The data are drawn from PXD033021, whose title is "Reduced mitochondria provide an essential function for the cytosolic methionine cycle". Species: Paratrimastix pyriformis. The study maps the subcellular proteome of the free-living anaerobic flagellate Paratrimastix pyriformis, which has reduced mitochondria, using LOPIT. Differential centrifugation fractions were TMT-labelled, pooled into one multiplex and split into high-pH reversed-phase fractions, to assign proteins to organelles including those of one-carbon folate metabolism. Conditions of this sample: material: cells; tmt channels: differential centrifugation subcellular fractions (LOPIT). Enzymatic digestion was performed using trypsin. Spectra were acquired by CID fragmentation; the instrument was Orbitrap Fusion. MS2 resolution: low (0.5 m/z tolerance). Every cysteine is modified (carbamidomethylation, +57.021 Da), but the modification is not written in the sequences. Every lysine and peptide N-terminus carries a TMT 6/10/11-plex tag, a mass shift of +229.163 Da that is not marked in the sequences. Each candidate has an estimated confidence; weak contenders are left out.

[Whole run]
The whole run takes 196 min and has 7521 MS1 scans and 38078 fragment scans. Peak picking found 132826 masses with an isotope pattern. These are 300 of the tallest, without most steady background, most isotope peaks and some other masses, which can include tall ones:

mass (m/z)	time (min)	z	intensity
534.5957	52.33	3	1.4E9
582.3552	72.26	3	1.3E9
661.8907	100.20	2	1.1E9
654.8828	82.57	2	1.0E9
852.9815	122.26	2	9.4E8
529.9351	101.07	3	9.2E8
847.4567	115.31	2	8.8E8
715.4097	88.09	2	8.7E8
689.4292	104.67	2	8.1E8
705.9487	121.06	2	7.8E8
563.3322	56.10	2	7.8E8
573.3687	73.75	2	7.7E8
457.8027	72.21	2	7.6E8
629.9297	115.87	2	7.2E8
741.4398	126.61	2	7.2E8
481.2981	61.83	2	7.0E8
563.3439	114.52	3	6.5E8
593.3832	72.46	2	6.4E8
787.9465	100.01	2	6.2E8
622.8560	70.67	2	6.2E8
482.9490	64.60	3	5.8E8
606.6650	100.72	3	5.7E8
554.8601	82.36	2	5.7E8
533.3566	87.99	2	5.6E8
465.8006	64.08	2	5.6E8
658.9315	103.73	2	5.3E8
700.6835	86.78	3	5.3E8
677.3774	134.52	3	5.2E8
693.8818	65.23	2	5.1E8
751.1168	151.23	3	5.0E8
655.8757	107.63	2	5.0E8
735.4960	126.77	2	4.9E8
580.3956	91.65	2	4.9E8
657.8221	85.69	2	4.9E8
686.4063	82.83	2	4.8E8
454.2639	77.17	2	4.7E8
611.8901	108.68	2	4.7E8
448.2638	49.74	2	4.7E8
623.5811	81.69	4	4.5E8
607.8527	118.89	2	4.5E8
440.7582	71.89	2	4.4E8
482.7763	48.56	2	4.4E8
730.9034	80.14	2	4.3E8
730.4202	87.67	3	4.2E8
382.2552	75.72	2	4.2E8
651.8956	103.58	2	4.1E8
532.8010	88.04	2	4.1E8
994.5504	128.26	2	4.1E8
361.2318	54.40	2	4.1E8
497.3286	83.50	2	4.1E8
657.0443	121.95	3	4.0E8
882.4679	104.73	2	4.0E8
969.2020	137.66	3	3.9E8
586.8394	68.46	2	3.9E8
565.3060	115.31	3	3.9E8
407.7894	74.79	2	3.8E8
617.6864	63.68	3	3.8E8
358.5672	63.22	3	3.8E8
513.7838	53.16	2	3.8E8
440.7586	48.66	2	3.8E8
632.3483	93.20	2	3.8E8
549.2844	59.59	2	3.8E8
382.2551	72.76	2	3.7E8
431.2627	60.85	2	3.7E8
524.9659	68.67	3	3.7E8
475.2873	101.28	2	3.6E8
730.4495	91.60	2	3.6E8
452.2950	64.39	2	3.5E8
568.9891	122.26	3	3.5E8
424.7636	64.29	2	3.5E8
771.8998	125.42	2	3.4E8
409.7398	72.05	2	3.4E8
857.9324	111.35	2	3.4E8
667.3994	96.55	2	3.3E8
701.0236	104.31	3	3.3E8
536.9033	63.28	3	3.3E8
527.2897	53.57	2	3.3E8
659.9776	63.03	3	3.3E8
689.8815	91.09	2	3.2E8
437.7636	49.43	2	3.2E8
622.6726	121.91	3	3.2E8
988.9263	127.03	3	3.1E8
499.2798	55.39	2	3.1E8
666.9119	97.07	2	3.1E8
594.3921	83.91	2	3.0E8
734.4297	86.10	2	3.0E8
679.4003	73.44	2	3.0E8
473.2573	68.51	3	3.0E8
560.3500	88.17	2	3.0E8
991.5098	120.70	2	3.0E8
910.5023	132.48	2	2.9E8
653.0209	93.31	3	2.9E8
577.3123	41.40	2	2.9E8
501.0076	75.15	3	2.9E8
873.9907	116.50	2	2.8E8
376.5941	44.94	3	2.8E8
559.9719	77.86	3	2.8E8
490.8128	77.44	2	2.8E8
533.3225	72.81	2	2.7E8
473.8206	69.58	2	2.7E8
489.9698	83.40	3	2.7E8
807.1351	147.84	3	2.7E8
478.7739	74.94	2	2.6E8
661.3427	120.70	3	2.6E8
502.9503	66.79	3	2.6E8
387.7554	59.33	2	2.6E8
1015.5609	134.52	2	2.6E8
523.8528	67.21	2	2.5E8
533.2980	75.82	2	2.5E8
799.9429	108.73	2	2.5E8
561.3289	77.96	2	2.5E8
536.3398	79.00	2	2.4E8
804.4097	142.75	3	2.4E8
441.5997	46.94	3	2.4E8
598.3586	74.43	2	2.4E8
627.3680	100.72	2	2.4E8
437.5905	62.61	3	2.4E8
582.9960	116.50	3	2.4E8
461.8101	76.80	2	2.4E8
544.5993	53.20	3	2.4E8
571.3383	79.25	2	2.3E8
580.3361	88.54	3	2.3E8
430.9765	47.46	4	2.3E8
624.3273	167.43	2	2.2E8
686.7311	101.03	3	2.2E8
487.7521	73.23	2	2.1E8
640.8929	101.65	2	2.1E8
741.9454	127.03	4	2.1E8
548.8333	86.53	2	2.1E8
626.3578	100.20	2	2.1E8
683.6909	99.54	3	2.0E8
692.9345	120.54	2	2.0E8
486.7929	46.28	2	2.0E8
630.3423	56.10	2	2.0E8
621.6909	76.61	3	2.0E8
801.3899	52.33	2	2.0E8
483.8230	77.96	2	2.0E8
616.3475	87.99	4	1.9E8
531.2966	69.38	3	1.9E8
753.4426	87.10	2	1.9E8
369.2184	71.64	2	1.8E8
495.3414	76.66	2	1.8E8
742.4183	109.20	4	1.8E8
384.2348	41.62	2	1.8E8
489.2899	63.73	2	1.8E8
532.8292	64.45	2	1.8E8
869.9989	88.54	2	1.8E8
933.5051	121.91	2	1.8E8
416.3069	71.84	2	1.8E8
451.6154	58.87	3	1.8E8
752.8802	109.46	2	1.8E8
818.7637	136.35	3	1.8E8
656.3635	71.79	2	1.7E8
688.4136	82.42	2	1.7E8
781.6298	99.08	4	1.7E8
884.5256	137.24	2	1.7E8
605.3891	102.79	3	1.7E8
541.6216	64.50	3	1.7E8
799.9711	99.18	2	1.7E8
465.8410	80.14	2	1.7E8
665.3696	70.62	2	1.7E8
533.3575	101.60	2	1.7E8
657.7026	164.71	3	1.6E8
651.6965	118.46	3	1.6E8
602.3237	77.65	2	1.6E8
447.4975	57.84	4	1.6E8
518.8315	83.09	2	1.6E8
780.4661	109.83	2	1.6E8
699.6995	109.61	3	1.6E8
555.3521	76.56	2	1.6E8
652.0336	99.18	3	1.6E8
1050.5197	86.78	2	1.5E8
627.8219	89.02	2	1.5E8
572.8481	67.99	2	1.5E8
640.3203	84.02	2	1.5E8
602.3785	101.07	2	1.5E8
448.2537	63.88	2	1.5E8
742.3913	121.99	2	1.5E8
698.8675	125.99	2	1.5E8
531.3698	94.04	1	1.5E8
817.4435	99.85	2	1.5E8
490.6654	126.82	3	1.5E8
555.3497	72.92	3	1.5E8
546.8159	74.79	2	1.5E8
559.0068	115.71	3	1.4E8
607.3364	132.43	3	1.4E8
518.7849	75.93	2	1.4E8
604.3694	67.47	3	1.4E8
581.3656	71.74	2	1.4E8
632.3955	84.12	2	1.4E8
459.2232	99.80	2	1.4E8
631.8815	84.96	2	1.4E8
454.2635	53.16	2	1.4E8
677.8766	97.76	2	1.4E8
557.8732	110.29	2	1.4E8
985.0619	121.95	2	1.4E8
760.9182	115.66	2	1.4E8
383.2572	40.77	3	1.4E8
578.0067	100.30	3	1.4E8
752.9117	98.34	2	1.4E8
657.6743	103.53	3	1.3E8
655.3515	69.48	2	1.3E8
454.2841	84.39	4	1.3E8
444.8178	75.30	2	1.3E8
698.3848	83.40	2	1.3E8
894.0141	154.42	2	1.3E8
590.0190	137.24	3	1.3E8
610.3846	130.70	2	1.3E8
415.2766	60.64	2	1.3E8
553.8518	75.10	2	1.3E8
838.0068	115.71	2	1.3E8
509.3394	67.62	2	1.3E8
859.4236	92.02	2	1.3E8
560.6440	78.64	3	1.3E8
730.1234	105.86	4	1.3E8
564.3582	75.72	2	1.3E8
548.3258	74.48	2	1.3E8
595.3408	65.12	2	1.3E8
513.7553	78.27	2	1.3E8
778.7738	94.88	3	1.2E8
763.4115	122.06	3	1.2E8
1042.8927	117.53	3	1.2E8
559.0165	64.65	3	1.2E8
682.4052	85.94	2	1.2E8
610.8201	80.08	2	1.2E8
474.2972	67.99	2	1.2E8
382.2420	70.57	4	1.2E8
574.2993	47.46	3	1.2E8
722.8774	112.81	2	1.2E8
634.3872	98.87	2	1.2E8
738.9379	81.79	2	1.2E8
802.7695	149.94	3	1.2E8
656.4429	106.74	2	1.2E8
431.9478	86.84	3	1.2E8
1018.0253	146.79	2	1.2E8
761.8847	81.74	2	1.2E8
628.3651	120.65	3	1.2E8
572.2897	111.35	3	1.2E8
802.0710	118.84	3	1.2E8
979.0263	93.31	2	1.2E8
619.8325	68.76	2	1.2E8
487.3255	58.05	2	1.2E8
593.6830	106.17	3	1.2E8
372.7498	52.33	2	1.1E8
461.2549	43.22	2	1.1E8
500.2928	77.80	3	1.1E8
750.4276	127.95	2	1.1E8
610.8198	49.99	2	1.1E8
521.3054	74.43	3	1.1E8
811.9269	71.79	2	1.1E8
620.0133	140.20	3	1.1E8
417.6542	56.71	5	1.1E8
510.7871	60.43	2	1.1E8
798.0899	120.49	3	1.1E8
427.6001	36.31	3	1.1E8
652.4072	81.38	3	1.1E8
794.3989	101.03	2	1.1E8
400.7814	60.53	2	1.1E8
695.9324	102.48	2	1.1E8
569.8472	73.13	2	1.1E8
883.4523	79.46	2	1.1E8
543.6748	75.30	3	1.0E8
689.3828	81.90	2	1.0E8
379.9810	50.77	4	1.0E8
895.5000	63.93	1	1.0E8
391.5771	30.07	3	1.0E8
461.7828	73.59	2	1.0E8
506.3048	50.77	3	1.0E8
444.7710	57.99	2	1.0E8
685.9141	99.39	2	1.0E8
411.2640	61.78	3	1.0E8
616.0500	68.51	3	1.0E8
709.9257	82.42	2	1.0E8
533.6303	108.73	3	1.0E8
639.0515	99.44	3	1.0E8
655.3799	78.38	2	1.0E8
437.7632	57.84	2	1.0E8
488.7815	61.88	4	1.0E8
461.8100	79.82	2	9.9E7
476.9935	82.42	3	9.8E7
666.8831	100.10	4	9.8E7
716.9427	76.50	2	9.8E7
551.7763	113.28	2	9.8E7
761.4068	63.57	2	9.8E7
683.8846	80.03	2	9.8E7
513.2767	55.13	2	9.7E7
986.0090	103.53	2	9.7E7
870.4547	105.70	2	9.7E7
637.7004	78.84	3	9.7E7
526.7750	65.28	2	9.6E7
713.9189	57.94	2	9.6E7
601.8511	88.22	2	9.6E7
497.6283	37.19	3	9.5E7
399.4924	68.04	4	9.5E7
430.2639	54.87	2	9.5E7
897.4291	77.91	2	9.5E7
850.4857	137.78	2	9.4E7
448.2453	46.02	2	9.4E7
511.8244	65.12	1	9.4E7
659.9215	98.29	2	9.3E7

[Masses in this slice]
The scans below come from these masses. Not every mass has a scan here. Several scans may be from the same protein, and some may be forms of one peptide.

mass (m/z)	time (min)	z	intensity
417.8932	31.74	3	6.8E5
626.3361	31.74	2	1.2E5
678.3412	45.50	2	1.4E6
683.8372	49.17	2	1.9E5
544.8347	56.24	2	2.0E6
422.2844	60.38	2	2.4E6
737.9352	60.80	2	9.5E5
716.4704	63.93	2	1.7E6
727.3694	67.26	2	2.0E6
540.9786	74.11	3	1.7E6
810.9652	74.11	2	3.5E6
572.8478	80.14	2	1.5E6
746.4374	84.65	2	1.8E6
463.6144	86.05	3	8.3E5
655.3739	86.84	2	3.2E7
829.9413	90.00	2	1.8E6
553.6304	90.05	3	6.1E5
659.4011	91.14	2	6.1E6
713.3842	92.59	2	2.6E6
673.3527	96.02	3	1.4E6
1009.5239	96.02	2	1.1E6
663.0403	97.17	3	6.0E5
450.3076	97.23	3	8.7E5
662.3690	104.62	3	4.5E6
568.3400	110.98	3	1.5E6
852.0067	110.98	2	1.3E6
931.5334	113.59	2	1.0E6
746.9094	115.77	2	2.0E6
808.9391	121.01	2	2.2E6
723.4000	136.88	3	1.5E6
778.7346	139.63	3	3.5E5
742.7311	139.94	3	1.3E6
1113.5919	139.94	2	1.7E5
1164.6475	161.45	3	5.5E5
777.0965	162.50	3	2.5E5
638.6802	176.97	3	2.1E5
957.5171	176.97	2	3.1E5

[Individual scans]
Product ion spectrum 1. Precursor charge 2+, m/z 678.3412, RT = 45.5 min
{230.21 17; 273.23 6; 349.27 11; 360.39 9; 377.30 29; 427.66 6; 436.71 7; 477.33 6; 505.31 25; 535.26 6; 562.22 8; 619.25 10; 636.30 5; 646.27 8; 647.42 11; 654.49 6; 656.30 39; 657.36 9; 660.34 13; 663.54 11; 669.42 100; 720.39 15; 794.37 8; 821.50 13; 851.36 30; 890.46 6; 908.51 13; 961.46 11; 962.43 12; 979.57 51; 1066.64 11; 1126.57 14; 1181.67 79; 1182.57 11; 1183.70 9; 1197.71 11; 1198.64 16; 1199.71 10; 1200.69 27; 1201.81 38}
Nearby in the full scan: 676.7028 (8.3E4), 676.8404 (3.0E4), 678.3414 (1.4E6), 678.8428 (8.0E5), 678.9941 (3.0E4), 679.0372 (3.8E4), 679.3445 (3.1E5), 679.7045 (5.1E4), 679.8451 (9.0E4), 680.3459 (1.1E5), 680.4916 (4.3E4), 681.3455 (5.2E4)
What each peak is:
- y5, 535.26
- y6 +T, 636.30
- y8 +GT, 794.37
- y9 +G, 851.36
- b2 +FQ, 505.31
- b3 +G, 562.22
- b4 +G, 619.25
- b5 +T, 720.39
- b6 +T, 821.50
- b7 +S, 908.51
- b9 +AS, 1066.64
- b10 +D, 1181.67
- y2-17, 273.23
- b7-18, 890.46
- a1, 349.27
- a2, 477.33
- y7-18(2+) or y3-17, 360.39
- b1 or y3, 377.30
- b8-18 or y10-18, 961.46
- y10-17 or b8-17, 962.43
- y10 or b8, 979.57
- precursor-18(2+), 669.42
- b10 iso1, 1182.57
ID: FQGGTTSASDR (high)
From: General transcription factor TFIIB (PAPYR_5375, A0ABQ8UHY4)

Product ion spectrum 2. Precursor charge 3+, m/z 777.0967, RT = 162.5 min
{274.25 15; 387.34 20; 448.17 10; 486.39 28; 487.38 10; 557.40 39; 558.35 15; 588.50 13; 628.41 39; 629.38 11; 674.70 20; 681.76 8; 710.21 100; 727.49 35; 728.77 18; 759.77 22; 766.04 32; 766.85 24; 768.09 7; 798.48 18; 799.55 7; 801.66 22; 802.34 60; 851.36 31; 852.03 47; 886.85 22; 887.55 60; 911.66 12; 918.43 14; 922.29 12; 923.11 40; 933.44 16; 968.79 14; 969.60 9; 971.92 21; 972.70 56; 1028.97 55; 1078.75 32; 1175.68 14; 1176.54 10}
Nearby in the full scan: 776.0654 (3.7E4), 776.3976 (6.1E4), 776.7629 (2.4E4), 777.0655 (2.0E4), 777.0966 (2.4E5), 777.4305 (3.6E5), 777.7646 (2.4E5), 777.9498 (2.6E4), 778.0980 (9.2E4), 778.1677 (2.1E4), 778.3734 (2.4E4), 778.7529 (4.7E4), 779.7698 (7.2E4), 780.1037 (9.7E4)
What each peak is:
- y2 +VR, 274.25
- y3 +L, 387.34
- y4 +V, 486.39
- y5 +A, 557.40
- y6 +A, 628.41
- y7 +V, 727.49
- y8 +A, 798.48
- y9 +L, 911.66
- y10 +G, 968.79
- b8, 918.43
- b10 +QE, 1175.68
- b10(2+), 588.50
- b11(2+) +W, 681.76
- b12(2+) +G, 710.21
- b14(2+) +LA, 802.34
- b15(2+) +V, 851.36
- b16(2+) +A, 886.85
- b17(2+) +A, 922.29
- b18(2+) +V, 971.92
- b19(2+) +L, 1028.97
- y4 iso1, 487.38
- y5 iso1, 558.35
- y6 iso1, 629.38
- y8 iso1, 799.55
- y10 iso1, 969.60
- b10 iso1, 1176.54
ID: TTGGDTGVQEWGLAVAAVLVR (high)
From: Nucleolar pre-ribosomal-associated protein 1 (PAPYR_2787, A0ABQ8UR54)

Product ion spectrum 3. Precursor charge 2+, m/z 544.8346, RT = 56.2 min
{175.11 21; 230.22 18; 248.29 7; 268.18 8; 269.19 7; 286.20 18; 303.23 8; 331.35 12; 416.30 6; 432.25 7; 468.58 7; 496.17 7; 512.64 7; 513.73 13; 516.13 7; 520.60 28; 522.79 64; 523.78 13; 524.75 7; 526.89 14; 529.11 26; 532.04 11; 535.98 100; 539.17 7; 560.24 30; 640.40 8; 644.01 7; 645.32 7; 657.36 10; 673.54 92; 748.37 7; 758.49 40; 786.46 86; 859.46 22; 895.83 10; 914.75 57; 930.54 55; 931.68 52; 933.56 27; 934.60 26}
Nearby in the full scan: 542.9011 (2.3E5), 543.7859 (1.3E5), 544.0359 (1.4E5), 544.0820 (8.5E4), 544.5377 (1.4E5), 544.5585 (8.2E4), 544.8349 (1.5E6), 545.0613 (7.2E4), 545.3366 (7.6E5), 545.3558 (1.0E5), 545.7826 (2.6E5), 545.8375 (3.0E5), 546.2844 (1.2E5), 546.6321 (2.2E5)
What each peak is:
- y1 +R, 175.11
- y3 +IQ, 416.30
- y4 +L, 529.11
- y5 +Q, 657.36
- y6 +T, 758.49
- b1 +T, 331.35
- b2 +T, 432.25
- b3 +Q, 560.24
- b4 +L, 673.54
- b5 +I, 786.46
- b6 +Q, 914.75
- y2-17, 286.20
- y5-17, 640.40
- a4, 645.32
- precursor-18(2+), 535.98
ID: TTQLIQR (high)
From: Endoplasmic reticulum transmembrane protein (PAPYR_4311, A0ABQ8US69)

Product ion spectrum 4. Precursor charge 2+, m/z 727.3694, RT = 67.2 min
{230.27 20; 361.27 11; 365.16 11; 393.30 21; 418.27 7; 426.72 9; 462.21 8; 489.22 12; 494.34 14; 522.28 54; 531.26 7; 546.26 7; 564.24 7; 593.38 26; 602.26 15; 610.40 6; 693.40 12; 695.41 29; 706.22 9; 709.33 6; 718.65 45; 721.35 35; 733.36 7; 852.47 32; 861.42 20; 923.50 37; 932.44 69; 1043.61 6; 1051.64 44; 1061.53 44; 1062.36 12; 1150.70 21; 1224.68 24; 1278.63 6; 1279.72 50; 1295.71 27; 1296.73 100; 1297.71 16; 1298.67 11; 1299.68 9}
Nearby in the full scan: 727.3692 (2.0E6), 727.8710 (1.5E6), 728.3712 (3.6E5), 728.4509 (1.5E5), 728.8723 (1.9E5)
What each peak is:
- y5, 602.26
- y6 +M, 733.36
- y7 +Q, 861.42
- y8 +A, 932.44
- y9 +E, 1061.53
- b1 +Y, 393.30
- b2 +E, 522.28
- b3 +A, 593.38
- b4 +Q, 721.35
- b5 +M, 852.47
- b6 +A, 923.50
- b7 +Q, 1051.64
- b8 +V, 1150.70
- b9 +E, 1279.72
- y9-18, 1043.61
- a1, 365.16
- a2, 494.34
- a4, 693.40
- precursor-18(2+), 718.65
- y9 iso1, 1062.36
ID: YEAQMAQVER (high)
From: Flagellar associated protein (PAPYR_10843, A0ABQ8U541)

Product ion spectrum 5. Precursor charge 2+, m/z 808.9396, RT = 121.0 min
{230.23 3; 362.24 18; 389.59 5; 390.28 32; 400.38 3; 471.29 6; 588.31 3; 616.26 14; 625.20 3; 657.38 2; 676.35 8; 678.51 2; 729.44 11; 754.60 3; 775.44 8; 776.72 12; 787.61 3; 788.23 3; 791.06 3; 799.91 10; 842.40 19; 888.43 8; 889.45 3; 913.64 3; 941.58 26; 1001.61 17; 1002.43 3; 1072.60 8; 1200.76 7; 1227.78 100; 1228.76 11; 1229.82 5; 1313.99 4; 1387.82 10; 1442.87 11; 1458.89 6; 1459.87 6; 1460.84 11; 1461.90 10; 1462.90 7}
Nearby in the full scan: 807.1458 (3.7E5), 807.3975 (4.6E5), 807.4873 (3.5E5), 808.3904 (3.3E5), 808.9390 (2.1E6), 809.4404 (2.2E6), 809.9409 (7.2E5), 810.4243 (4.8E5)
What each peak is:
- y5, 676.35
- y6 +V, 775.44
- y7 +L, 888.43
- y8 +L, 1001.61
- y10 +PE, 1227.78
- b1 +C, 390.28
- b3 +PE, 616.26
- b4 +L, 729.44
- b5 +L, 842.40
- b6 +V, 941.58
- b7 +M, 1072.60
- b8 +Q, 1200.76
- b10 +IE, 1442.87
- y3-17, 400.38
- a1, 362.24
- a3, 588.31
- a6, 913.64
- precursor-18(2+), 799.91
- y7 iso1, 889.45
- y8 iso1, 1002.43
- y10 iso1, 1228.76
ID: CPELLVMQIER (high)
From: Ubiquitin carboxyl-terminal hydrolase (PAPYR_1469, A0ABQ8UTS0)

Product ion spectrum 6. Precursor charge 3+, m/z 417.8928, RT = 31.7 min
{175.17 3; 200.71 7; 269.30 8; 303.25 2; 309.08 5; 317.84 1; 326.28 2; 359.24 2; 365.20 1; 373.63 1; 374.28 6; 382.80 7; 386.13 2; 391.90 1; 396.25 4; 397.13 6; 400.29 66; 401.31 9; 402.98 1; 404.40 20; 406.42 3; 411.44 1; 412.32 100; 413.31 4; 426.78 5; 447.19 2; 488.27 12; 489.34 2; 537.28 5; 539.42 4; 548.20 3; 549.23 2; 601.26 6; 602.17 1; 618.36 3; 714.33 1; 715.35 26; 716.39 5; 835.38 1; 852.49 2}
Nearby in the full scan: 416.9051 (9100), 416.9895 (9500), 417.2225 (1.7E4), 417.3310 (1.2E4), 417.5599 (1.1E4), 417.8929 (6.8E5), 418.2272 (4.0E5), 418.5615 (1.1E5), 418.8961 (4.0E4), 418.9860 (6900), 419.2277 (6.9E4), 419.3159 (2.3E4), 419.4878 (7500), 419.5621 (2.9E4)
What each peak is:
- y1 +R, 175.17
- y2 +Q, 303.25
- y3 +P, 400.29
- y3(2+), 200.71
- y4 +H, 537.28
- y4(2+), 269.30
- y5(2+) +N, 326.28
- y6(2+) +L, 382.80
- b1 +E, 359.24
- b2 +E, 488.27
- b3 +L, 601.26
- b4 +N, 715.35
- b5 +H, 852.49
- b5(2+), 426.78
- b7(2+) +PQ, 539.42
- precursor-18(3+), 412.32
- y3 iso1, 401.31
- b2 iso1, 489.34
- b3 iso1, 602.17
- b4 iso1, 716.39
ID: EELNHPQR (high)
From: Transcription factor TFIIIB component b (PAPYR_2257, A0ABQ8UQW2)

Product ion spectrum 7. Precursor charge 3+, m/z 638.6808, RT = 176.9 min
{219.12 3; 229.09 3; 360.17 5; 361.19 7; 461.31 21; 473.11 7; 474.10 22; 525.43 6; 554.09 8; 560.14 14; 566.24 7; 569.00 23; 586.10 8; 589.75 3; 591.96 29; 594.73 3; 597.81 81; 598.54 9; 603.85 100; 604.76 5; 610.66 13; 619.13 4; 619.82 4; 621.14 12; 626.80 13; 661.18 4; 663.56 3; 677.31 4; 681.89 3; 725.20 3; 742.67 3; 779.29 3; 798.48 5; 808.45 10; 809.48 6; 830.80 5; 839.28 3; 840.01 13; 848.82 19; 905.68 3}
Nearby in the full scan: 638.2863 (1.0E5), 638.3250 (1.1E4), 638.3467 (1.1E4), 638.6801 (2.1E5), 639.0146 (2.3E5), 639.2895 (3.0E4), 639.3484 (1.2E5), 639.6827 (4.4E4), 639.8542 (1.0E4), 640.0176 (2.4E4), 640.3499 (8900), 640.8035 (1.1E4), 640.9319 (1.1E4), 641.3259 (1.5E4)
What each peak is:
- y2 +IS, 219.12
- y6, 677.31
- b1 +M, 361.19
- b5, 661.18
- b6 +F, 808.45
- b7(2+) +L, 461.31
- b8(2+) +Q, 525.43
- b9(2+) +S, 569.00
- b14(2+), 848.82
- b9-18(2+), 560.14
- b10-18(2+), 610.66
- b6 iso1, 809.48
ID: MTAAGFLQSTPIFTIS (fairly high)
From: DUF214 family protein (PAPYR_256, A0ABQ8UV89)

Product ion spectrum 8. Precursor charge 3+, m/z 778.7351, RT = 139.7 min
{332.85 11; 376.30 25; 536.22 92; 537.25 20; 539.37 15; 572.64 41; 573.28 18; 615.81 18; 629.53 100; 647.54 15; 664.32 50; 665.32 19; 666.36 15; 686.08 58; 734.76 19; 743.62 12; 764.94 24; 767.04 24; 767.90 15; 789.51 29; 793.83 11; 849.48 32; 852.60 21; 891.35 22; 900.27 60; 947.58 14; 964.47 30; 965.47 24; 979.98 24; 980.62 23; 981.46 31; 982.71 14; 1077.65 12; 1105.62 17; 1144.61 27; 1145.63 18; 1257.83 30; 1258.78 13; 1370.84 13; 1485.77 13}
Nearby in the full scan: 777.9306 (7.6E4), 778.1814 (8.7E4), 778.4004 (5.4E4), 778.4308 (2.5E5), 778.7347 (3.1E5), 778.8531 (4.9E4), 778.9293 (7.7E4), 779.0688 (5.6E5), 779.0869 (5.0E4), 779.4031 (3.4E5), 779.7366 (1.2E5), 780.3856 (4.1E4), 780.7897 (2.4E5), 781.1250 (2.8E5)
What each peak is:
- y1 +K, 376.30
- y2 +C, 536.22
- y3 +Q, 664.32
- y3(2+), 332.85
- y5 +GQ, 849.48
- y6 +D, 964.47
- y7 +L, 1077.65
- y7(2+), 539.37
- b6, 981.46
- b7 +Y, 1144.61
- b7(2+), 572.64
- b8(2+) +L, 629.53
- b9 +L, 1370.84
- b9(2+), 686.08
- b10 +D, 1485.77
- b10(2+), 743.62
- b13(2+) +GQQ, 900.27
- b14(2+) +C, 979.98
- y10(2+) or b10-18(2+), 734.76
- y2 iso1, 537.25
- y3 iso1, 665.32
- b7 iso1, 1145.63
ID: LYCLSDYLLDGQQCK (high)
From: snRNA transcription factor (PAPYR_8918, A0ABQ8U9M4)

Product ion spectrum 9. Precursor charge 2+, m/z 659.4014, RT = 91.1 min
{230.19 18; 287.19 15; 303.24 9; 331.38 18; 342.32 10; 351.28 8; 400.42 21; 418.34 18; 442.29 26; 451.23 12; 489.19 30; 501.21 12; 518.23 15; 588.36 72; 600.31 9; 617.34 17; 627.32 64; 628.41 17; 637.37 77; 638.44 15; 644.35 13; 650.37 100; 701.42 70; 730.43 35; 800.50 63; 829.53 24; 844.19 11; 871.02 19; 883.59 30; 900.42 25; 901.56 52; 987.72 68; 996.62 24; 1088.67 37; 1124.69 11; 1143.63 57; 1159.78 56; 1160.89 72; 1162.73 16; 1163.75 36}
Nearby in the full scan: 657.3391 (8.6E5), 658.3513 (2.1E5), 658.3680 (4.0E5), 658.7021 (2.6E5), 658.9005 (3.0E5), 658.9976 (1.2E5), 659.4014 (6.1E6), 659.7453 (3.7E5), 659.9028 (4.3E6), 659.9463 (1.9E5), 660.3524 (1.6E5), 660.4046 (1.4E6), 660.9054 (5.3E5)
What each peak is:
- y4, 518.23
- y5 +V, 617.34
- y6 +L, 730.43
- y7 +V, 829.53
- y8 +A, 900.42
- y9 +S, 987.72
- b1 +T, 331.38
- b2 +S, 418.34
- b3 +A, 489.19
- b4 +V, 588.36
- b5 +L, 701.42
- b6 +V, 800.50
- b7 +T, 901.56
- b9 +IE, 1143.63
- y2-17, 287.19
- y4-17, 501.21
- y5-17, 600.31
- b7-18, 883.59
- b8-18, 996.62
- a1, 303.24
- precursor-18(2+), 650.37
ID: TSAVLVTIER (high)
From: DUF214 family protein (PAPYR_256, A0ABQ8UV89)

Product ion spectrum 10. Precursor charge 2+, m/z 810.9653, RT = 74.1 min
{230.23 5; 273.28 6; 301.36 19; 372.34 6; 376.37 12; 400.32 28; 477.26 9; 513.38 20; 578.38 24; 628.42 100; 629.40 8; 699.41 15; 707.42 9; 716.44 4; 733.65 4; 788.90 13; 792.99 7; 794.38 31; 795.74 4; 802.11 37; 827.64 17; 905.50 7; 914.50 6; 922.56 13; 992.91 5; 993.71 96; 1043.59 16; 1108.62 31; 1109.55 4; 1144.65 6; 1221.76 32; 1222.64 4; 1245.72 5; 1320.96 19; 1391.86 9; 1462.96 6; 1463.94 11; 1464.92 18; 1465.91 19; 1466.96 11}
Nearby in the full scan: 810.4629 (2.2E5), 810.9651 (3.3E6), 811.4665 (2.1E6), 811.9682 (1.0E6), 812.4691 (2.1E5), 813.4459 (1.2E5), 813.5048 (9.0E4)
What each peak is:
- y1 +K, 376.37
- y2 +T, 477.26
- y3 +T, 578.38
- y4 +E, 707.42
- y5 +S, 794.38
- y6 +Q, 922.56
- y7 +A, 993.71
- y8 +D, 1108.62
- y9 +L, 1221.76
- y10 +V, 1320.96
- b1 +A, 301.36
- b2 +V, 400.32
- b3 +L, 513.38
- b4 +D, 628.42
- b5 +A, 699.41
- b6 +Q, 827.64
- b7 +S, 914.50
- b8 +E, 1043.59
- b9 +T, 1144.65
- b10 +T, 1245.72
- y6-17, 905.50
- a1, 273.28
- a2, 372.34
- precursor-18(2+), 802.11
- b4 iso1, 629.40
- y8 iso1, 1109.55
- y9 iso1, 1222.64
ID: AVLDAQSETTK (high)
From: Ubiquitin carboxyl-terminal hydrolase (PAPYR_1469, A0ABQ8UTS0)

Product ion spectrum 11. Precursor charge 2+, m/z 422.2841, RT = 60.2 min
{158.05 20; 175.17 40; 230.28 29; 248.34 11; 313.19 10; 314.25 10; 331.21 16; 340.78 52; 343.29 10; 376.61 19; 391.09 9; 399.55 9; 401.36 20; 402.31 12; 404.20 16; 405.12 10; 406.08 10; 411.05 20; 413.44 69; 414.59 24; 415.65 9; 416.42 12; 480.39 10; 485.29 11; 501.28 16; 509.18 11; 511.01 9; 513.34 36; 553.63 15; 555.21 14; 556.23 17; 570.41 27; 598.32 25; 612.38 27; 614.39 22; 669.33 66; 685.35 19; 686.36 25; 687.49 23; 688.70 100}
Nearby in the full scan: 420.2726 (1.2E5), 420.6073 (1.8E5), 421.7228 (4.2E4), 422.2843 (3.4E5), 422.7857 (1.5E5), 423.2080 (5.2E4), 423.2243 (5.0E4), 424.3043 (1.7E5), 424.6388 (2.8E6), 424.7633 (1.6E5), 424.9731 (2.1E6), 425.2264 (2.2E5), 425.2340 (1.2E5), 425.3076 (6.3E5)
What each peak is: -
ID: not identified

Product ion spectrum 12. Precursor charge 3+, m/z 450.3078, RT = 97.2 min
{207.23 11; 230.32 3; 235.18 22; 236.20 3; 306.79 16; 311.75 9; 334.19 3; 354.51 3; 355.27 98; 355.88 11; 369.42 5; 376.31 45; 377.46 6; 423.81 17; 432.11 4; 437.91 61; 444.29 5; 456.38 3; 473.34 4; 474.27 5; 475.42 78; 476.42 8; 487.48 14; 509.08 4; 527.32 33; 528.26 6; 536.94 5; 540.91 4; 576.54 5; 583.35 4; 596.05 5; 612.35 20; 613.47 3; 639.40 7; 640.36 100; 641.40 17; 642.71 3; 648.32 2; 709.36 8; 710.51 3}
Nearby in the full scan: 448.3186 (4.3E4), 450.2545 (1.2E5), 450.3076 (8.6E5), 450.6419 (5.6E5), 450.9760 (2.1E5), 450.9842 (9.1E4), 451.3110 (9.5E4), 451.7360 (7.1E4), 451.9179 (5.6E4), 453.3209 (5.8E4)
What each peak is:
- y1 +K, 376.31
- y2 +V, 475.42
- y3 +H, 612.35
- y3(2+), 306.79
- y4 +P, 709.36
- y4(2+), 355.27
- b2 +LL, 456.38
- b3 +A, 527.32
- b4 +I, 640.36
- b5(2+) +P, 369.42
- b6(2+) +H, 437.91
- b7(2+) +V, 487.48
- b4-18(2+), 311.75
- y1 iso1, 377.46
- y2 iso1, 476.42
- b3 iso1, 528.26
- y3 iso1, 613.47
- b4 iso1, 641.40
- y4 iso1, 710.51
ID: LLAIPHVK (high)
From: Endoplasmic reticulum transmembrane protein (PAPYR_4311, A0ABQ8US69)

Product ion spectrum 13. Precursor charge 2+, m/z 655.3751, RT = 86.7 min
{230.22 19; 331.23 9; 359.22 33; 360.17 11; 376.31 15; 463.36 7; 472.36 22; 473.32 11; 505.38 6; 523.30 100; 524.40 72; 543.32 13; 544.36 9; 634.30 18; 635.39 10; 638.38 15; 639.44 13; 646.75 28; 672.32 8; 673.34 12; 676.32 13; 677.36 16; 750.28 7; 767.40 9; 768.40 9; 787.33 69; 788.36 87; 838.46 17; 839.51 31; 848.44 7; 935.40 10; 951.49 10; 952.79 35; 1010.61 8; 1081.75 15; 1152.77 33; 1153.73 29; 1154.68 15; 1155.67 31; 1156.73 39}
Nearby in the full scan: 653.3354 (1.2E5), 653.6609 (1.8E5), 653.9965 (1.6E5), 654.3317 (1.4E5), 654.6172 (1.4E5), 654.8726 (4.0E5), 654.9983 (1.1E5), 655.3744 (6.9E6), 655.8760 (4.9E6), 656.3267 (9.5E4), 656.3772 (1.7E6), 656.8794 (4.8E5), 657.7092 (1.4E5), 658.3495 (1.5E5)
What each peak is:
- y1 +K, 376.31
- y3 +EE, 634.30
- b4, 676.32
- y1-17, 359.22
- b3-18, 543.32
- b5-18, 787.33
- y1-17 iso1, 360.17
ID: AFLDEEK (fairly high)
From: IQ calmodulin-binding motif protein (PAPYR_1826, A0ABQ8URD3)

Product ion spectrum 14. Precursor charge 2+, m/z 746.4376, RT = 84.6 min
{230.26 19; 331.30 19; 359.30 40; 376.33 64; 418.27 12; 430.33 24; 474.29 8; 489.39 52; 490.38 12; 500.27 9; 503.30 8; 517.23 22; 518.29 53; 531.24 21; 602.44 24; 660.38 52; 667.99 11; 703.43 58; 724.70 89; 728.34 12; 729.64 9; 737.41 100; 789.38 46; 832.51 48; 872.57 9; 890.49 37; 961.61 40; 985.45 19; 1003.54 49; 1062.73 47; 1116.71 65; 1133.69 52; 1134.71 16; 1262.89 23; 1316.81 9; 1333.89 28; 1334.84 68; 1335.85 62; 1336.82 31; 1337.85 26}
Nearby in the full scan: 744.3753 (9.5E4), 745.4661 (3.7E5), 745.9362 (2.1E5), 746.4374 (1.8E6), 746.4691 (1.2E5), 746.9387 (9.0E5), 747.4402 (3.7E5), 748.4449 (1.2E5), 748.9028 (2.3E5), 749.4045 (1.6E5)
What each peak is:
- y1 +K, 376.33
- y2 +L, 489.39
- y3 +L, 602.44
- y4 +T, 703.43
- y5 +E, 832.51
- y6 +E, 961.61
- y7 +T, 1062.73
- y8 +A, 1133.69
- b1 +E, 359.30
- b2 +A, 430.33
- b3 +T, 531.24
- b4 +E, 660.38
- b5 +E, 789.38
- b6 +T, 890.49
- b7 +L, 1003.54
- b8 +L, 1116.71
- b6-18, 872.57
- b7-18, 985.45
- a1, 331.30
- a3, 503.30
- precursor-18(2+), 737.41
- y2 iso1, 490.38
- y8 iso1, 1134.71
ID: EATEETLLK (high)
From: IQ calmodulin-binding motif protein (PAPYR_1826, A0ABQ8URD3)

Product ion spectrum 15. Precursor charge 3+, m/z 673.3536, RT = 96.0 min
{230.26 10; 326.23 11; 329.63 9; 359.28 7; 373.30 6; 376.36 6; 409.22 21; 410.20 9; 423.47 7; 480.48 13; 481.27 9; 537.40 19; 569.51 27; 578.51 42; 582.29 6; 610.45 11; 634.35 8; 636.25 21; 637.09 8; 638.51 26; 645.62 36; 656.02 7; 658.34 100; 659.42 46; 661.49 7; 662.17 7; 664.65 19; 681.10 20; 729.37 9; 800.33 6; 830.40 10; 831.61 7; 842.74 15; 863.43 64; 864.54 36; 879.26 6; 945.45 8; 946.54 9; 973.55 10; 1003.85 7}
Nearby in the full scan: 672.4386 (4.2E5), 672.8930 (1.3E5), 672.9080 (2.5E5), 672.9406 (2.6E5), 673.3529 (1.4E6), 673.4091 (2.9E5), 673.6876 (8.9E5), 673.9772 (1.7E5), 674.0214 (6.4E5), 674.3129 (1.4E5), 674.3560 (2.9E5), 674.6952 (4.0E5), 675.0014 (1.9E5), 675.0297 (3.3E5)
What each peak is:
- y6, 658.34
- y6(2+), 329.63
- y7 +A, 729.37
- y8 +T, 830.40
- y9 +D, 945.45
- y11(2+) +PL, 578.51
- b3 +QEF, 634.35
- b5 +TQ, 863.43
- b7(2+) +PL, 537.40
- b9(2+) +DT, 645.62
- b10(2+) +A, 681.10
- b14(2+), 879.26
- y11-18(2+), 569.51
- b9-18(2+), 636.25
- y6 iso1, 659.42
- b5 iso1, 864.54
ID: QEFTQPLDTAPEAVSR (fairly high)
From: Cation/H+ exchanger protein 1 (PAPYR_9702, A0ABQ8U7P9)

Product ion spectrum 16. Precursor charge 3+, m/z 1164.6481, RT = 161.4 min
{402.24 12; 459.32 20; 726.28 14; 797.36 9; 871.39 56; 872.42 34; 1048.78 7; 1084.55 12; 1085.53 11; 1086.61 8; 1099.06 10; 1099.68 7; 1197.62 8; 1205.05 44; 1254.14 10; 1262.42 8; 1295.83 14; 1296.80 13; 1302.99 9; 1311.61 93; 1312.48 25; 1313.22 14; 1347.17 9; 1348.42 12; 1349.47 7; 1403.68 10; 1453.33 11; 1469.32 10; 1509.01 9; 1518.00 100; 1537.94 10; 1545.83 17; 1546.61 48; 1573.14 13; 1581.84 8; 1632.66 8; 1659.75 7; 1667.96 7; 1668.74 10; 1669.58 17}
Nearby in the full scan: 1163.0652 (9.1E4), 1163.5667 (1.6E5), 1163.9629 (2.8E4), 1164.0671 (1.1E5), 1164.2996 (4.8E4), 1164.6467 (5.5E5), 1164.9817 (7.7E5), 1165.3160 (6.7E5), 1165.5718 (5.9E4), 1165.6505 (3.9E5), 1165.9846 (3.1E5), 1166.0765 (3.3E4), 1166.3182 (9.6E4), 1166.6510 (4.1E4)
What each peak is:
- y3 +QVR, 402.24
- y8, 871.39
- y10 +ID, 1099.68
- y12 +PV, 1295.83
- y22(2+), 1205.05
- y23(2+) +D, 1262.42
- y25(2+) +AT, 1348.42
- y29(2+), 1581.84
- b2 +TQ, 459.32
- b5 +PIQ, 797.36
- b8 +ATD, 1084.55
- b9 +L, 1197.62
- b18(2+), 1099.06
- b22(2+), 1311.61
- b23(2+) +A, 1347.17
- b27(2+), 1545.83
- b29(2+) +QV, 1659.75
- y13(2+) or y20-18(3+), 726.28
- b21(2+) or y23-17(2+), 1254.14
- y8 iso1, 872.42
- y12 iso1, 1296.80
ID: TQPIQATDLTVSLNSLERPVIDALVADQVR (high)
From: Ubiquitin carboxyl-terminal hydrolase (PAPYR_1469, A0ABQ8UTS0)

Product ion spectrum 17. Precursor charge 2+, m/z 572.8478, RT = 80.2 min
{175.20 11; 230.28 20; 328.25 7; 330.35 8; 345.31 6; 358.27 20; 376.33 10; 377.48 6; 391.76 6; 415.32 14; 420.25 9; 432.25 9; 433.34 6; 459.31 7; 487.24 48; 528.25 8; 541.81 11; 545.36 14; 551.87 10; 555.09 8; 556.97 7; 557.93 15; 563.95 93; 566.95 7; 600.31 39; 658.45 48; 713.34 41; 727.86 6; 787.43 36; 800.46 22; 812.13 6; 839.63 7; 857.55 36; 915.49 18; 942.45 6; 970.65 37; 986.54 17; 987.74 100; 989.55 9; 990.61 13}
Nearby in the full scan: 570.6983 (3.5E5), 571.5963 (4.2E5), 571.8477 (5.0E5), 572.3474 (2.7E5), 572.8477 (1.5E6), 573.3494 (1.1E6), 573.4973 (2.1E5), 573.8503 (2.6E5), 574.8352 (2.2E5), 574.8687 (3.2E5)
What each peak is:
- y1 +R, 175.20
- y3 +GL, 345.31
- y4 +S, 432.25
- y5 +I, 545.36
- y6 +I, 658.45
- y7 +E, 787.43
- b1 +Q, 358.27
- b2 +E, 487.24
- b3 +I, 600.31
- b4 +I, 713.34
- b5 +S, 800.46
- b6 +G, 857.55
- b7 +L, 970.65
- y3-17, 328.25
- y4-17, 415.32
- y5-17, 528.25
- b6-18, 839.63
- a2, 459.31
- precursor-18(2+), 563.95
ID: QEIISGLR (high)
From: Flagellar associated protein (PAPYR_10843, A0ABQ8U541)

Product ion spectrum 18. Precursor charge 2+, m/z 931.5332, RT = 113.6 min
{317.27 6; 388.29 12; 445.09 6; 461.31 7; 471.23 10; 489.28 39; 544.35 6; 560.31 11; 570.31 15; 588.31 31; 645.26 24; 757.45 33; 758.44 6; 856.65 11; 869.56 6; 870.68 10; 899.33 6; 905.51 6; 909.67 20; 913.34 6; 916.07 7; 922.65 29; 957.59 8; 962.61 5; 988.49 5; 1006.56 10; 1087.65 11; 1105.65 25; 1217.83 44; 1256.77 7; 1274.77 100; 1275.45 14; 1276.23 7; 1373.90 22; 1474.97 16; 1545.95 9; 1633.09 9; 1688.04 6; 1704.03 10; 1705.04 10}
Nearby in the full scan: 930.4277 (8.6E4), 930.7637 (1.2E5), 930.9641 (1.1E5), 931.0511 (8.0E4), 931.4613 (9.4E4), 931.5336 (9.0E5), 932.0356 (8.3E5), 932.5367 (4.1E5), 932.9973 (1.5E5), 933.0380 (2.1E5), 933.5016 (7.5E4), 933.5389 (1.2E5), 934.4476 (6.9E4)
What each peak is:
- y7, 757.45
- y8 +V, 856.65
- y9 +T, 957.59
- y11 +PY, 1217.83
- y12 +G, 1274.77
- y13 +V, 1373.90
- y14 +T, 1474.97
- y15 +A, 1545.95
- b1 +S, 317.27
- b2 +A, 388.29
- b3 +T, 489.28
- b4 +V, 588.31
- b5 +G, 645.26
- b7 +PY, 905.51
- b8 +T, 1006.56
- b9 +V, 1105.65
- b15, 1688.04
- y12-18, 1256.77
- b3-18, 471.23
- b4-18, 570.31
- b8-18, 988.49
- b9-18, 1087.65
- a3, 461.31
- a4, 560.31
- precursor-18(2+), 922.65
- y7 iso1, 758.44
ID: SATVGPYTVPSTILAR (high)
From: Transmembrane protein 43 (PAPYR_4636, A0ABQ8UJD6)

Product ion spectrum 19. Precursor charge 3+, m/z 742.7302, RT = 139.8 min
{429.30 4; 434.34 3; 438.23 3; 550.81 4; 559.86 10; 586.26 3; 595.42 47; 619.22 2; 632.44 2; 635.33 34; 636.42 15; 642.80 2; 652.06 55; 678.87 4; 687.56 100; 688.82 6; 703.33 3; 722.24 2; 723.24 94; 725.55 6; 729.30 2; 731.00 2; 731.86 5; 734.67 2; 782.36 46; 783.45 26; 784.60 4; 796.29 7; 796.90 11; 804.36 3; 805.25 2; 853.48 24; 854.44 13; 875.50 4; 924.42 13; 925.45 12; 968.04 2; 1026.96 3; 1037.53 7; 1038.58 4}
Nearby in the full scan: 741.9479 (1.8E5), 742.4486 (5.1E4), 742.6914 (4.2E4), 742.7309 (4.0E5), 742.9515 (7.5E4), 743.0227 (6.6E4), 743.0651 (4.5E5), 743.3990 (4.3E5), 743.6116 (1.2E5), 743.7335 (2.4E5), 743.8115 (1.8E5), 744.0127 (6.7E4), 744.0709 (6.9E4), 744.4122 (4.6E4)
What each peak is:
- y5, 635.33
- y6 +F, 782.36
- y7 +A, 853.48
- y8 +A, 924.42
- y9 +L, 1037.53
- b2 +GF, 434.34
- b5 +PTA, 703.33
- b6 +T, 804.36
- b7 +A, 875.50
- b9(2+) +QD, 559.86
- b10(2+) +A, 595.42
- b11(2+) +L, 652.06
- b12(2+) +A, 687.56
- b13(2+) +A, 723.24
- b14(2+) +F, 796.90
- b9-18(2+), 550.81
- b10-18(2+), 586.26
- b11-18(2+), 642.80
- y5 iso1, 636.42
- y6 iso1, 783.45
- b6 iso1, 805.25
- y7 iso1, 854.44
- y9 iso1, 1038.58
ID: GFPTATAQDALAAFPTYVR (high)
From: DUF214 family protein (PAPYR_256, A0ABQ8UV89)

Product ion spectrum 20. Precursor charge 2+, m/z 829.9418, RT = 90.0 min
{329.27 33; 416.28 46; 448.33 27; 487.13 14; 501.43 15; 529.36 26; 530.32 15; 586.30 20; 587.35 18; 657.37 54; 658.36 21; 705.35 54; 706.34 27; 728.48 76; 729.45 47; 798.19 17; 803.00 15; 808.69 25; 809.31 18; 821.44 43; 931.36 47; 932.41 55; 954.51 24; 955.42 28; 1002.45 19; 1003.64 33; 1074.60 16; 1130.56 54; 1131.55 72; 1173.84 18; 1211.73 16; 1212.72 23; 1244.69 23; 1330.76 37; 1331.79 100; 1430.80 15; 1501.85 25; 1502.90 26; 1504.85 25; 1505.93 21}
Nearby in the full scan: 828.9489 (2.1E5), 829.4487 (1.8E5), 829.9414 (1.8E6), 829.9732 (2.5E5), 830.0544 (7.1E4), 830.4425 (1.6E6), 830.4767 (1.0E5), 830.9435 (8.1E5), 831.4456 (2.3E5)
What each peak is:
- y3 +LCR, 448.33
- y6 +AGE, 705.35
- y8 +PE, 931.36
- y9 +A, 1002.45
- y11 +GA, 1130.56
- y13 +SI, 1330.76
- b1 +V, 329.27
- b2 +S, 416.28
- b3 +I, 529.36
- b4 +G, 586.30
- b5 +A, 657.37
- b6 +A, 728.48
- b8 +PE, 954.51
- b11 +AGE, 1211.73
- a3, 501.43
- b5 iso1, 658.36
- y6 iso1, 706.34
- b6 iso1, 729.45
ID: VSIGAAPEAGELCR (high)
From: Alpha-1,6-mannosyl-glycoprotein 2-beta-N-acetylglucosaminyltransferase (PAPYR_3117, A0ABQ8US04)

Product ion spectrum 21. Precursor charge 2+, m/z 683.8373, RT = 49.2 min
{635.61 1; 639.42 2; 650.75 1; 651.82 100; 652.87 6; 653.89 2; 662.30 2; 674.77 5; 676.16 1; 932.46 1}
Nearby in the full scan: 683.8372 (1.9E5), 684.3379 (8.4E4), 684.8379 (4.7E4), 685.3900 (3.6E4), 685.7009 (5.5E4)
What each peak is:
- precursor-18(2+), 674.77
ID: EVCSM[+15.9949]SGVPR (low)
From: General transcription factor TFIIB (PAPYR_5375, A0ABQ8UHY4), if the peptide is right

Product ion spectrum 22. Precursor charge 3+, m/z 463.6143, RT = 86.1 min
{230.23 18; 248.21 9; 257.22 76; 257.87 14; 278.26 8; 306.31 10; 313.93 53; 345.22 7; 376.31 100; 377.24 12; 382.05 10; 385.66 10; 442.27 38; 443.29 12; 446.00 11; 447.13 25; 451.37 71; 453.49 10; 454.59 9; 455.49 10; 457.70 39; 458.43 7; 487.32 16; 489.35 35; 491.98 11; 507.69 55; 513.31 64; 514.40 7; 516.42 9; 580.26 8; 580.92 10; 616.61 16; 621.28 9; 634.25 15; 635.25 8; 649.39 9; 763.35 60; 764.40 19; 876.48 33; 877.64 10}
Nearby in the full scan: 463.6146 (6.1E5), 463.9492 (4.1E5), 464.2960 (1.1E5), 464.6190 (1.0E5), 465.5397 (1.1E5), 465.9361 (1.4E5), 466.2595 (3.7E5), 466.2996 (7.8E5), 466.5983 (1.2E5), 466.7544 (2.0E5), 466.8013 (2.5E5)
What each peak is:
- y1 +K, 376.31
- y2 +H, 513.31
- y2(2+), 257.22
- y3(2+) +I, 313.93
- b3 +SLG, 487.32
- b4 +F, 634.25
- b5 +E, 763.35
- b5(2+), 382.05
- b6 +I, 876.48
- b7(2+) +H, 507.69
- precursor-18(3+), 457.70
- y1 iso1, 377.24
- y2 iso1, 514.40
- b4 iso1, 635.25
- b5 iso1, 764.40
- b6 iso1, 877.64
ID: SLGFEIHK (high)
From: Cell division control protein 31 (PAPYR_12409, A0ABQ8U476)

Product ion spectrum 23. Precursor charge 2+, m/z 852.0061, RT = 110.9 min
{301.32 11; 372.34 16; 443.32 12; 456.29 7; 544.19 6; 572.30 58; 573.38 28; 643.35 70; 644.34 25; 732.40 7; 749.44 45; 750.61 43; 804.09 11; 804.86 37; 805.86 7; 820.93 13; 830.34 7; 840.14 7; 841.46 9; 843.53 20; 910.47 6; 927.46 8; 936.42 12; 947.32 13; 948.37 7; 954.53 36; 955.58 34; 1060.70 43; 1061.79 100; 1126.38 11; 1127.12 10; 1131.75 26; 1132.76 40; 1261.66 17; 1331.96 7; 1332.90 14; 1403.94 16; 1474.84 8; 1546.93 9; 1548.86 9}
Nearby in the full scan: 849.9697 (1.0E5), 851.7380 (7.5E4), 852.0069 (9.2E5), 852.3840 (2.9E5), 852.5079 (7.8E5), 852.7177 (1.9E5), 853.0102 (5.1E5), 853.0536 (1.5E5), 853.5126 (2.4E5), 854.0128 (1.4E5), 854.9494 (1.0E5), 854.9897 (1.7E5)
What each peak is:
- y4, 456.29
- y7 +PPV, 749.44
- y10 +PTL, 1060.70
- y11 +A, 1131.75
- y13 +AE, 1331.96
- b1 +A, 301.32
- b2 +A, 372.34
- b3 +A, 443.32
- b4 +E, 572.30
- b5 +A, 643.35
- b7 +PT, 841.46
- b8 +L, 954.53
- y7-17, 732.40
- b8-18, 936.42
- b4 iso1, 573.38
- b5 iso1, 644.34
ID: AAAEAPTLPPVPLAR (high)
From: Ubiquitin carboxyl-terminal hydrolase (PAPYR_1469, A0ABQ8UTS0)

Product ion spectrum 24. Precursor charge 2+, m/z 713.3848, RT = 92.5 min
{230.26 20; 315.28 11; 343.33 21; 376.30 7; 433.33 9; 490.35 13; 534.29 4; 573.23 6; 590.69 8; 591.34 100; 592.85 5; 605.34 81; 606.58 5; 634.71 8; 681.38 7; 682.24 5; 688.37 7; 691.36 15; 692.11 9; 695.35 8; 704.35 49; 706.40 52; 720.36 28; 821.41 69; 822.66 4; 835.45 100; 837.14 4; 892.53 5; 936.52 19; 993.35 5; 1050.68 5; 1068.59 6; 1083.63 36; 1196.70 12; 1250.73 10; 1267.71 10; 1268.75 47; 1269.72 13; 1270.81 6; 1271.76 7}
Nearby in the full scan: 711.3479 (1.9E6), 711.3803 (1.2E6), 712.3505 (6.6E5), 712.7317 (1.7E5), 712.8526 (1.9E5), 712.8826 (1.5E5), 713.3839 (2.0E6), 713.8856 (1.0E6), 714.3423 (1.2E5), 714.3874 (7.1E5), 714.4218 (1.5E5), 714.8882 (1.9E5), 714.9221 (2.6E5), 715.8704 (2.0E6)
What each peak is:
- y1 +K, 376.30
- y2 +G, 433.33
- y3 +T, 534.29
- y4 +G, 591.34
- y5 +D, 706.40
- y6 +D, 821.41
- y7 +D, 936.52
- y8 +F, 1083.63
- b1 +L, 343.33
- b2 +F, 490.35
- b3 +D, 605.34
- b4 +D, 720.36
- b5 +D, 835.45
- b6 +G, 892.53
- b7 +T, 993.35
- b8 +G, 1050.68
- y5-18, 688.37
- a1, 315.28
- precursor-18(2+), 704.35
ID: LFDDDGTGK (high)
From: Cell division control protein 31 (PAPYR_12409, A0ABQ8U476)

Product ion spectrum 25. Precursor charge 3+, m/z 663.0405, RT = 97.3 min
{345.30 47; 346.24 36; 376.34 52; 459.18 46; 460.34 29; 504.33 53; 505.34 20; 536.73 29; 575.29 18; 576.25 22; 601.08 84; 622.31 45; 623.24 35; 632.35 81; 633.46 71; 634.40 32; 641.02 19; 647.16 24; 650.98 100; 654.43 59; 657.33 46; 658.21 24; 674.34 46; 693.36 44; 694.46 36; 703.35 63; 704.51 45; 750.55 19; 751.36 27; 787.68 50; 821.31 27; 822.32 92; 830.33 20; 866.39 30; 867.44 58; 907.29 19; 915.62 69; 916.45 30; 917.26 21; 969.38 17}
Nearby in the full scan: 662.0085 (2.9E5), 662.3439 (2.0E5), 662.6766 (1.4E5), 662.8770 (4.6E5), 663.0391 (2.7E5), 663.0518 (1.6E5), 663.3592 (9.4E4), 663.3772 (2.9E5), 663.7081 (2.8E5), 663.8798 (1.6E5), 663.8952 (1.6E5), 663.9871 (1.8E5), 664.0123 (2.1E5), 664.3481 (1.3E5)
What each peak is:
- y3 +GLR, 345.30
- y8, 915.62
- y14(2+), 830.33
- b12(2+), 822.32
- b14(2+) +GL, 907.29
- y9(2+) or b7(2+), 536.73
- y10(2+) or b8(2+), 601.08
- y7 or b5, 787.68
- precursor-18(3+), 657.33
ID: VLSEEERQEIISGLR (low)
From: Flagellar associated protein (PAPYR_10843, A0ABQ8U541), if the peptide is right

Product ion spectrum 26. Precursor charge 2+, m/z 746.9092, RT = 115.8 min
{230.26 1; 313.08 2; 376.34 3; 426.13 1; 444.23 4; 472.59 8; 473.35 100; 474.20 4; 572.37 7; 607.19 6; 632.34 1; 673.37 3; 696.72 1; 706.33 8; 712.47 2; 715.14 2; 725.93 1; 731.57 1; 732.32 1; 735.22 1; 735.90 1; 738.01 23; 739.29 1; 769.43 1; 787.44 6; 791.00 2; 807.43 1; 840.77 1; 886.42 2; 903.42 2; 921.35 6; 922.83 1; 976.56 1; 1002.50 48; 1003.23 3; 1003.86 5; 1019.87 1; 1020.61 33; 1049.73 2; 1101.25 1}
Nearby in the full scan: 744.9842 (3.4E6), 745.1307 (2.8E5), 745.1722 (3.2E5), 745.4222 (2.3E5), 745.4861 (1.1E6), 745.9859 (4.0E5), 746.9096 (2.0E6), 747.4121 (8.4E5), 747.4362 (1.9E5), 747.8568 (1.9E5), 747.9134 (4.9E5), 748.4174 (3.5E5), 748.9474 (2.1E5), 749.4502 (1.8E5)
What each peak is: -
ID: not identified

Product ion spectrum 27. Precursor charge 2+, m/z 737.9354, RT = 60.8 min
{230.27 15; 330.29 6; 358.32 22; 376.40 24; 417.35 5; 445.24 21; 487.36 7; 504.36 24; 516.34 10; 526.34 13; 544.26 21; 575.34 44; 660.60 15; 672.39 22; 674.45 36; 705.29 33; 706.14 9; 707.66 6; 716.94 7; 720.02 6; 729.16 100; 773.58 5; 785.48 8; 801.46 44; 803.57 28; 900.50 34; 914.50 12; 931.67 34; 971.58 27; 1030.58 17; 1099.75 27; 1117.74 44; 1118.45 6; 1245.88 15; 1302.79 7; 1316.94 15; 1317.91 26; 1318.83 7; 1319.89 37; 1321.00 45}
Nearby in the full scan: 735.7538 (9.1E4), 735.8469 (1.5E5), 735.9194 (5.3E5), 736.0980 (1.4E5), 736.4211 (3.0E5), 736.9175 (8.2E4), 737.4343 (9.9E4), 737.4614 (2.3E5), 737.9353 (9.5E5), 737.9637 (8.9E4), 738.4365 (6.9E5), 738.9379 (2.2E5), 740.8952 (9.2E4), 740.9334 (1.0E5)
What each peak is:
- y1 +K, 376.40
- y2 +Q, 504.36
- y3 +A, 575.34
- y4 +V, 674.45
- y5 +E, 803.57
- y6 +Q, 931.67
- y7 +V, 1030.58
- y8 +S, 1117.74
- b1 +Q, 358.32
- b2 +S, 445.24
- b3 +V, 544.26
- b4 +Q, 672.39
- b5 +E, 801.46
- b6 +V, 900.50
- b7 +A, 971.58
- y2-17, 487.36
- y5-18, 785.48
- y6-17, 914.50
- b3-18, 526.34
- a1, 330.29
- a2, 417.35
- a3, 516.34
- a5, 773.58
- b8 or y8-18, 1099.75
- precursor-18(2+), 729.16
ID: QSVQEVAQK (high)
From: General transcription factor TFIIB (PAPYR_5375, A0ABQ8UHY4)

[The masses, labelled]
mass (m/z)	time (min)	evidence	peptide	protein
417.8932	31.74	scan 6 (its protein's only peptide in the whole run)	EELNHPQR	Transcription factor TFIIIB component b (A0ABQ8UQW2) (rests on one peptide)
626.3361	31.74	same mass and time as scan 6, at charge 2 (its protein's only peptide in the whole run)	EELNHPQR	Transcription factor TFIIIB component b (A0ABQ8UQW2) (rests on one peptide)
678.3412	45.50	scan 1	FQGGTTSASDR	General transcription factor TFIIB (A0ABQ8UHY4)
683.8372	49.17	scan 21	EVCSM[+15.9949]SGVPR (uncertain)	General transcription factor TFIIB (A0ABQ8UHY4), if the peptide is right
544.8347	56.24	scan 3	TTQLIQR	Endoplasmic reticulum transmembrane protein (A0ABQ8US69)
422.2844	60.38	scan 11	not assigned	-
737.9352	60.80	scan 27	QSVQEVAQK	General transcription factor TFIIB (A0ABQ8UHY4)
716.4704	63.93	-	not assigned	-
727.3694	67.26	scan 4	YEAQMAQVER	Flagellar associated protein (A0ABQ8U541)
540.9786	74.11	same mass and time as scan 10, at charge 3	AVLDAQSETTK	Ubiquitin carboxyl-terminal hydrolase (A0ABQ8UTS0)
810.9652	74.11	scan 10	AVLDAQSETTK	Ubiquitin carboxyl-terminal hydrolase (A0ABQ8UTS0)
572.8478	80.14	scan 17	QEIISGLR	Flagellar associated protein (A0ABQ8U541)
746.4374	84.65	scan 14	EATEETLLK	IQ calmodulin-binding motif protein (A0ABQ8URD3)
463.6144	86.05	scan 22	SLGFEIHK	Cell division control protein 31 (A0ABQ8U476)
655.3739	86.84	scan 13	AFLDEEK	IQ calmodulin-binding motif protein (A0ABQ8URD3)
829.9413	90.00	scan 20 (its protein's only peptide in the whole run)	VSIGAAPEAGELCR	Alpha-1,6-mannosyl-glycoprotein 2-beta-N-acetylglucosaminyltransferase (A0ABQ8US04) (rests on one peptide)
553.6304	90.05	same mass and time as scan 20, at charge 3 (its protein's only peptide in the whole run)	VSIGAAPEAGELCR	Alpha-1,6-mannosyl-glycoprotein 2-beta-N-acetylglucosaminyltransferase (A0ABQ8US04) (rests on one peptide)
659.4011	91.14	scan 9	TSAVLVTIER	DUF214 family protein (A0ABQ8UV89)
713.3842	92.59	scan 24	LFDDDGTGK	Cell division control protein 31 (A0ABQ8U476)
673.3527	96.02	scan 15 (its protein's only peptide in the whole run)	QEFTQPLDTAPEAVSR	Cation/H+ exchanger protein 1 (A0ABQ8U7P9) (rests on one peptide)
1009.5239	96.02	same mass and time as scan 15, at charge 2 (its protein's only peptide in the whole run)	QEFTQPLDTAPEAVSR	Cation/H+ exchanger protein 1 (A0ABQ8U7P9) (rests on one peptide)
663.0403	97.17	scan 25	VLSEEERQEIISGLR (only a guess)	Flagellar associated protein (A0ABQ8U541), if the peptide is right
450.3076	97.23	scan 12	LLAIPHVK	Endoplasmic reticulum transmembrane protein (A0ABQ8US69)
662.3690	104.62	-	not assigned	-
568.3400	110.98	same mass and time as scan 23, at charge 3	AAAEAPTLPPVPLAR	Ubiquitin carboxyl-terminal hydrolase (A0ABQ8UTS0)
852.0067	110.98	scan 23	AAAEAPTLPPVPLAR	Ubiquitin carboxyl-terminal hydrolase (A0ABQ8UTS0)
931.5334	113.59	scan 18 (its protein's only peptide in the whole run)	SATVGPYTVPSTILAR	Transmembrane protein 43 (A0ABQ8UJD6) (rests on one peptide)
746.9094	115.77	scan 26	not assigned	-
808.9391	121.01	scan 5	CPELLVMQIER	Ubiquitin carboxyl-terminal hydrolase (A0ABQ8UTS0)
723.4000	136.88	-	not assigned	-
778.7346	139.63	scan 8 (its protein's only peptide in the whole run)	LYCLSDYLLDGQQCK	snRNA transcription factor (A0ABQ8U9M4) (rests on one peptide)
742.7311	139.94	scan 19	GFPTATAQDALAAFPTYVR	DUF214 family protein (A0ABQ8UV89)
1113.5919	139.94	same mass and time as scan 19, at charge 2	GFPTATAQDALAAFPTYVR	DUF214 family protein (A0ABQ8UV89)
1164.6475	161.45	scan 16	TQPIQATDLTVSLNSLERPVIDALVADQVR	Ubiquitin carboxyl-terminal hydrolase (A0ABQ8UTS0)
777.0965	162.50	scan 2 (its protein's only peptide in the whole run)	TTGGDTGVQEWGLAVAAVLVR	Nucleolar pre-ribosomal-associated protein 1 (A0ABQ8UR54) (rests on one peptide)
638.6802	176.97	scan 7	MTAAGFLQSTPIFTIS	DUF214 family protein (A0ABQ8UV89)
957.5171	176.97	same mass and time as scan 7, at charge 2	MTAAGFLQSTPIFTIS	DUF214 family protein (A0ABQ8UV89)

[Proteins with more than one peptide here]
- Scans 1 and 27: 2 peptides of General transcription factor TFIIB (PAPYR_5375, A0ABQ8UHY4). These scans cover residues 111-121 and 239-247 of its 326 residues. Scan 21 may belong here too.
- Scans 3 and 12: 2 peptides of Endoplasmic reticulum transmembrane protein (PAPYR_4311, A0ABQ8US69). These scans cover residues 40-47 and 119-125 of its 154 residues.
- Scans 4 and 17: 2 peptides of Flagellar associated protein (PAPYR_10843, A0ABQ8U541). These scans cover residues 171-178 and 207-216 of its 238 residues. Scan 25 may belong here too.
- Scans 5, 10, 16 and 23: 4 peptides of Ubiquitin carboxyl-terminal hydrolase (PAPYR_1469, A0ABQ8UTS0). These scans cover residues 145-155, 427-456, 551-565 and 597-607 of its 849 residues.
- Scans 7, 9 and 19: 3 peptides of DUF214 family protein (PAPYR_256, A0ABQ8UV89). These scans cover residues 601-610 and 967-1001 of its 1242 residues.
- Scans 13 and 14: 2 peptides of IQ calmodulin-binding motif protein (PAPYR_1826, A0ABQ8URD3). These scans cover residues 218-224 and 257-265 of its 280 residues.
- Scans 22 and 24: 2 peptides of Cell division control protein 31 (PAPYR_12409, A0ABQ8U476). These scans cover residues 71-78 and 124-132 of its 185 residues.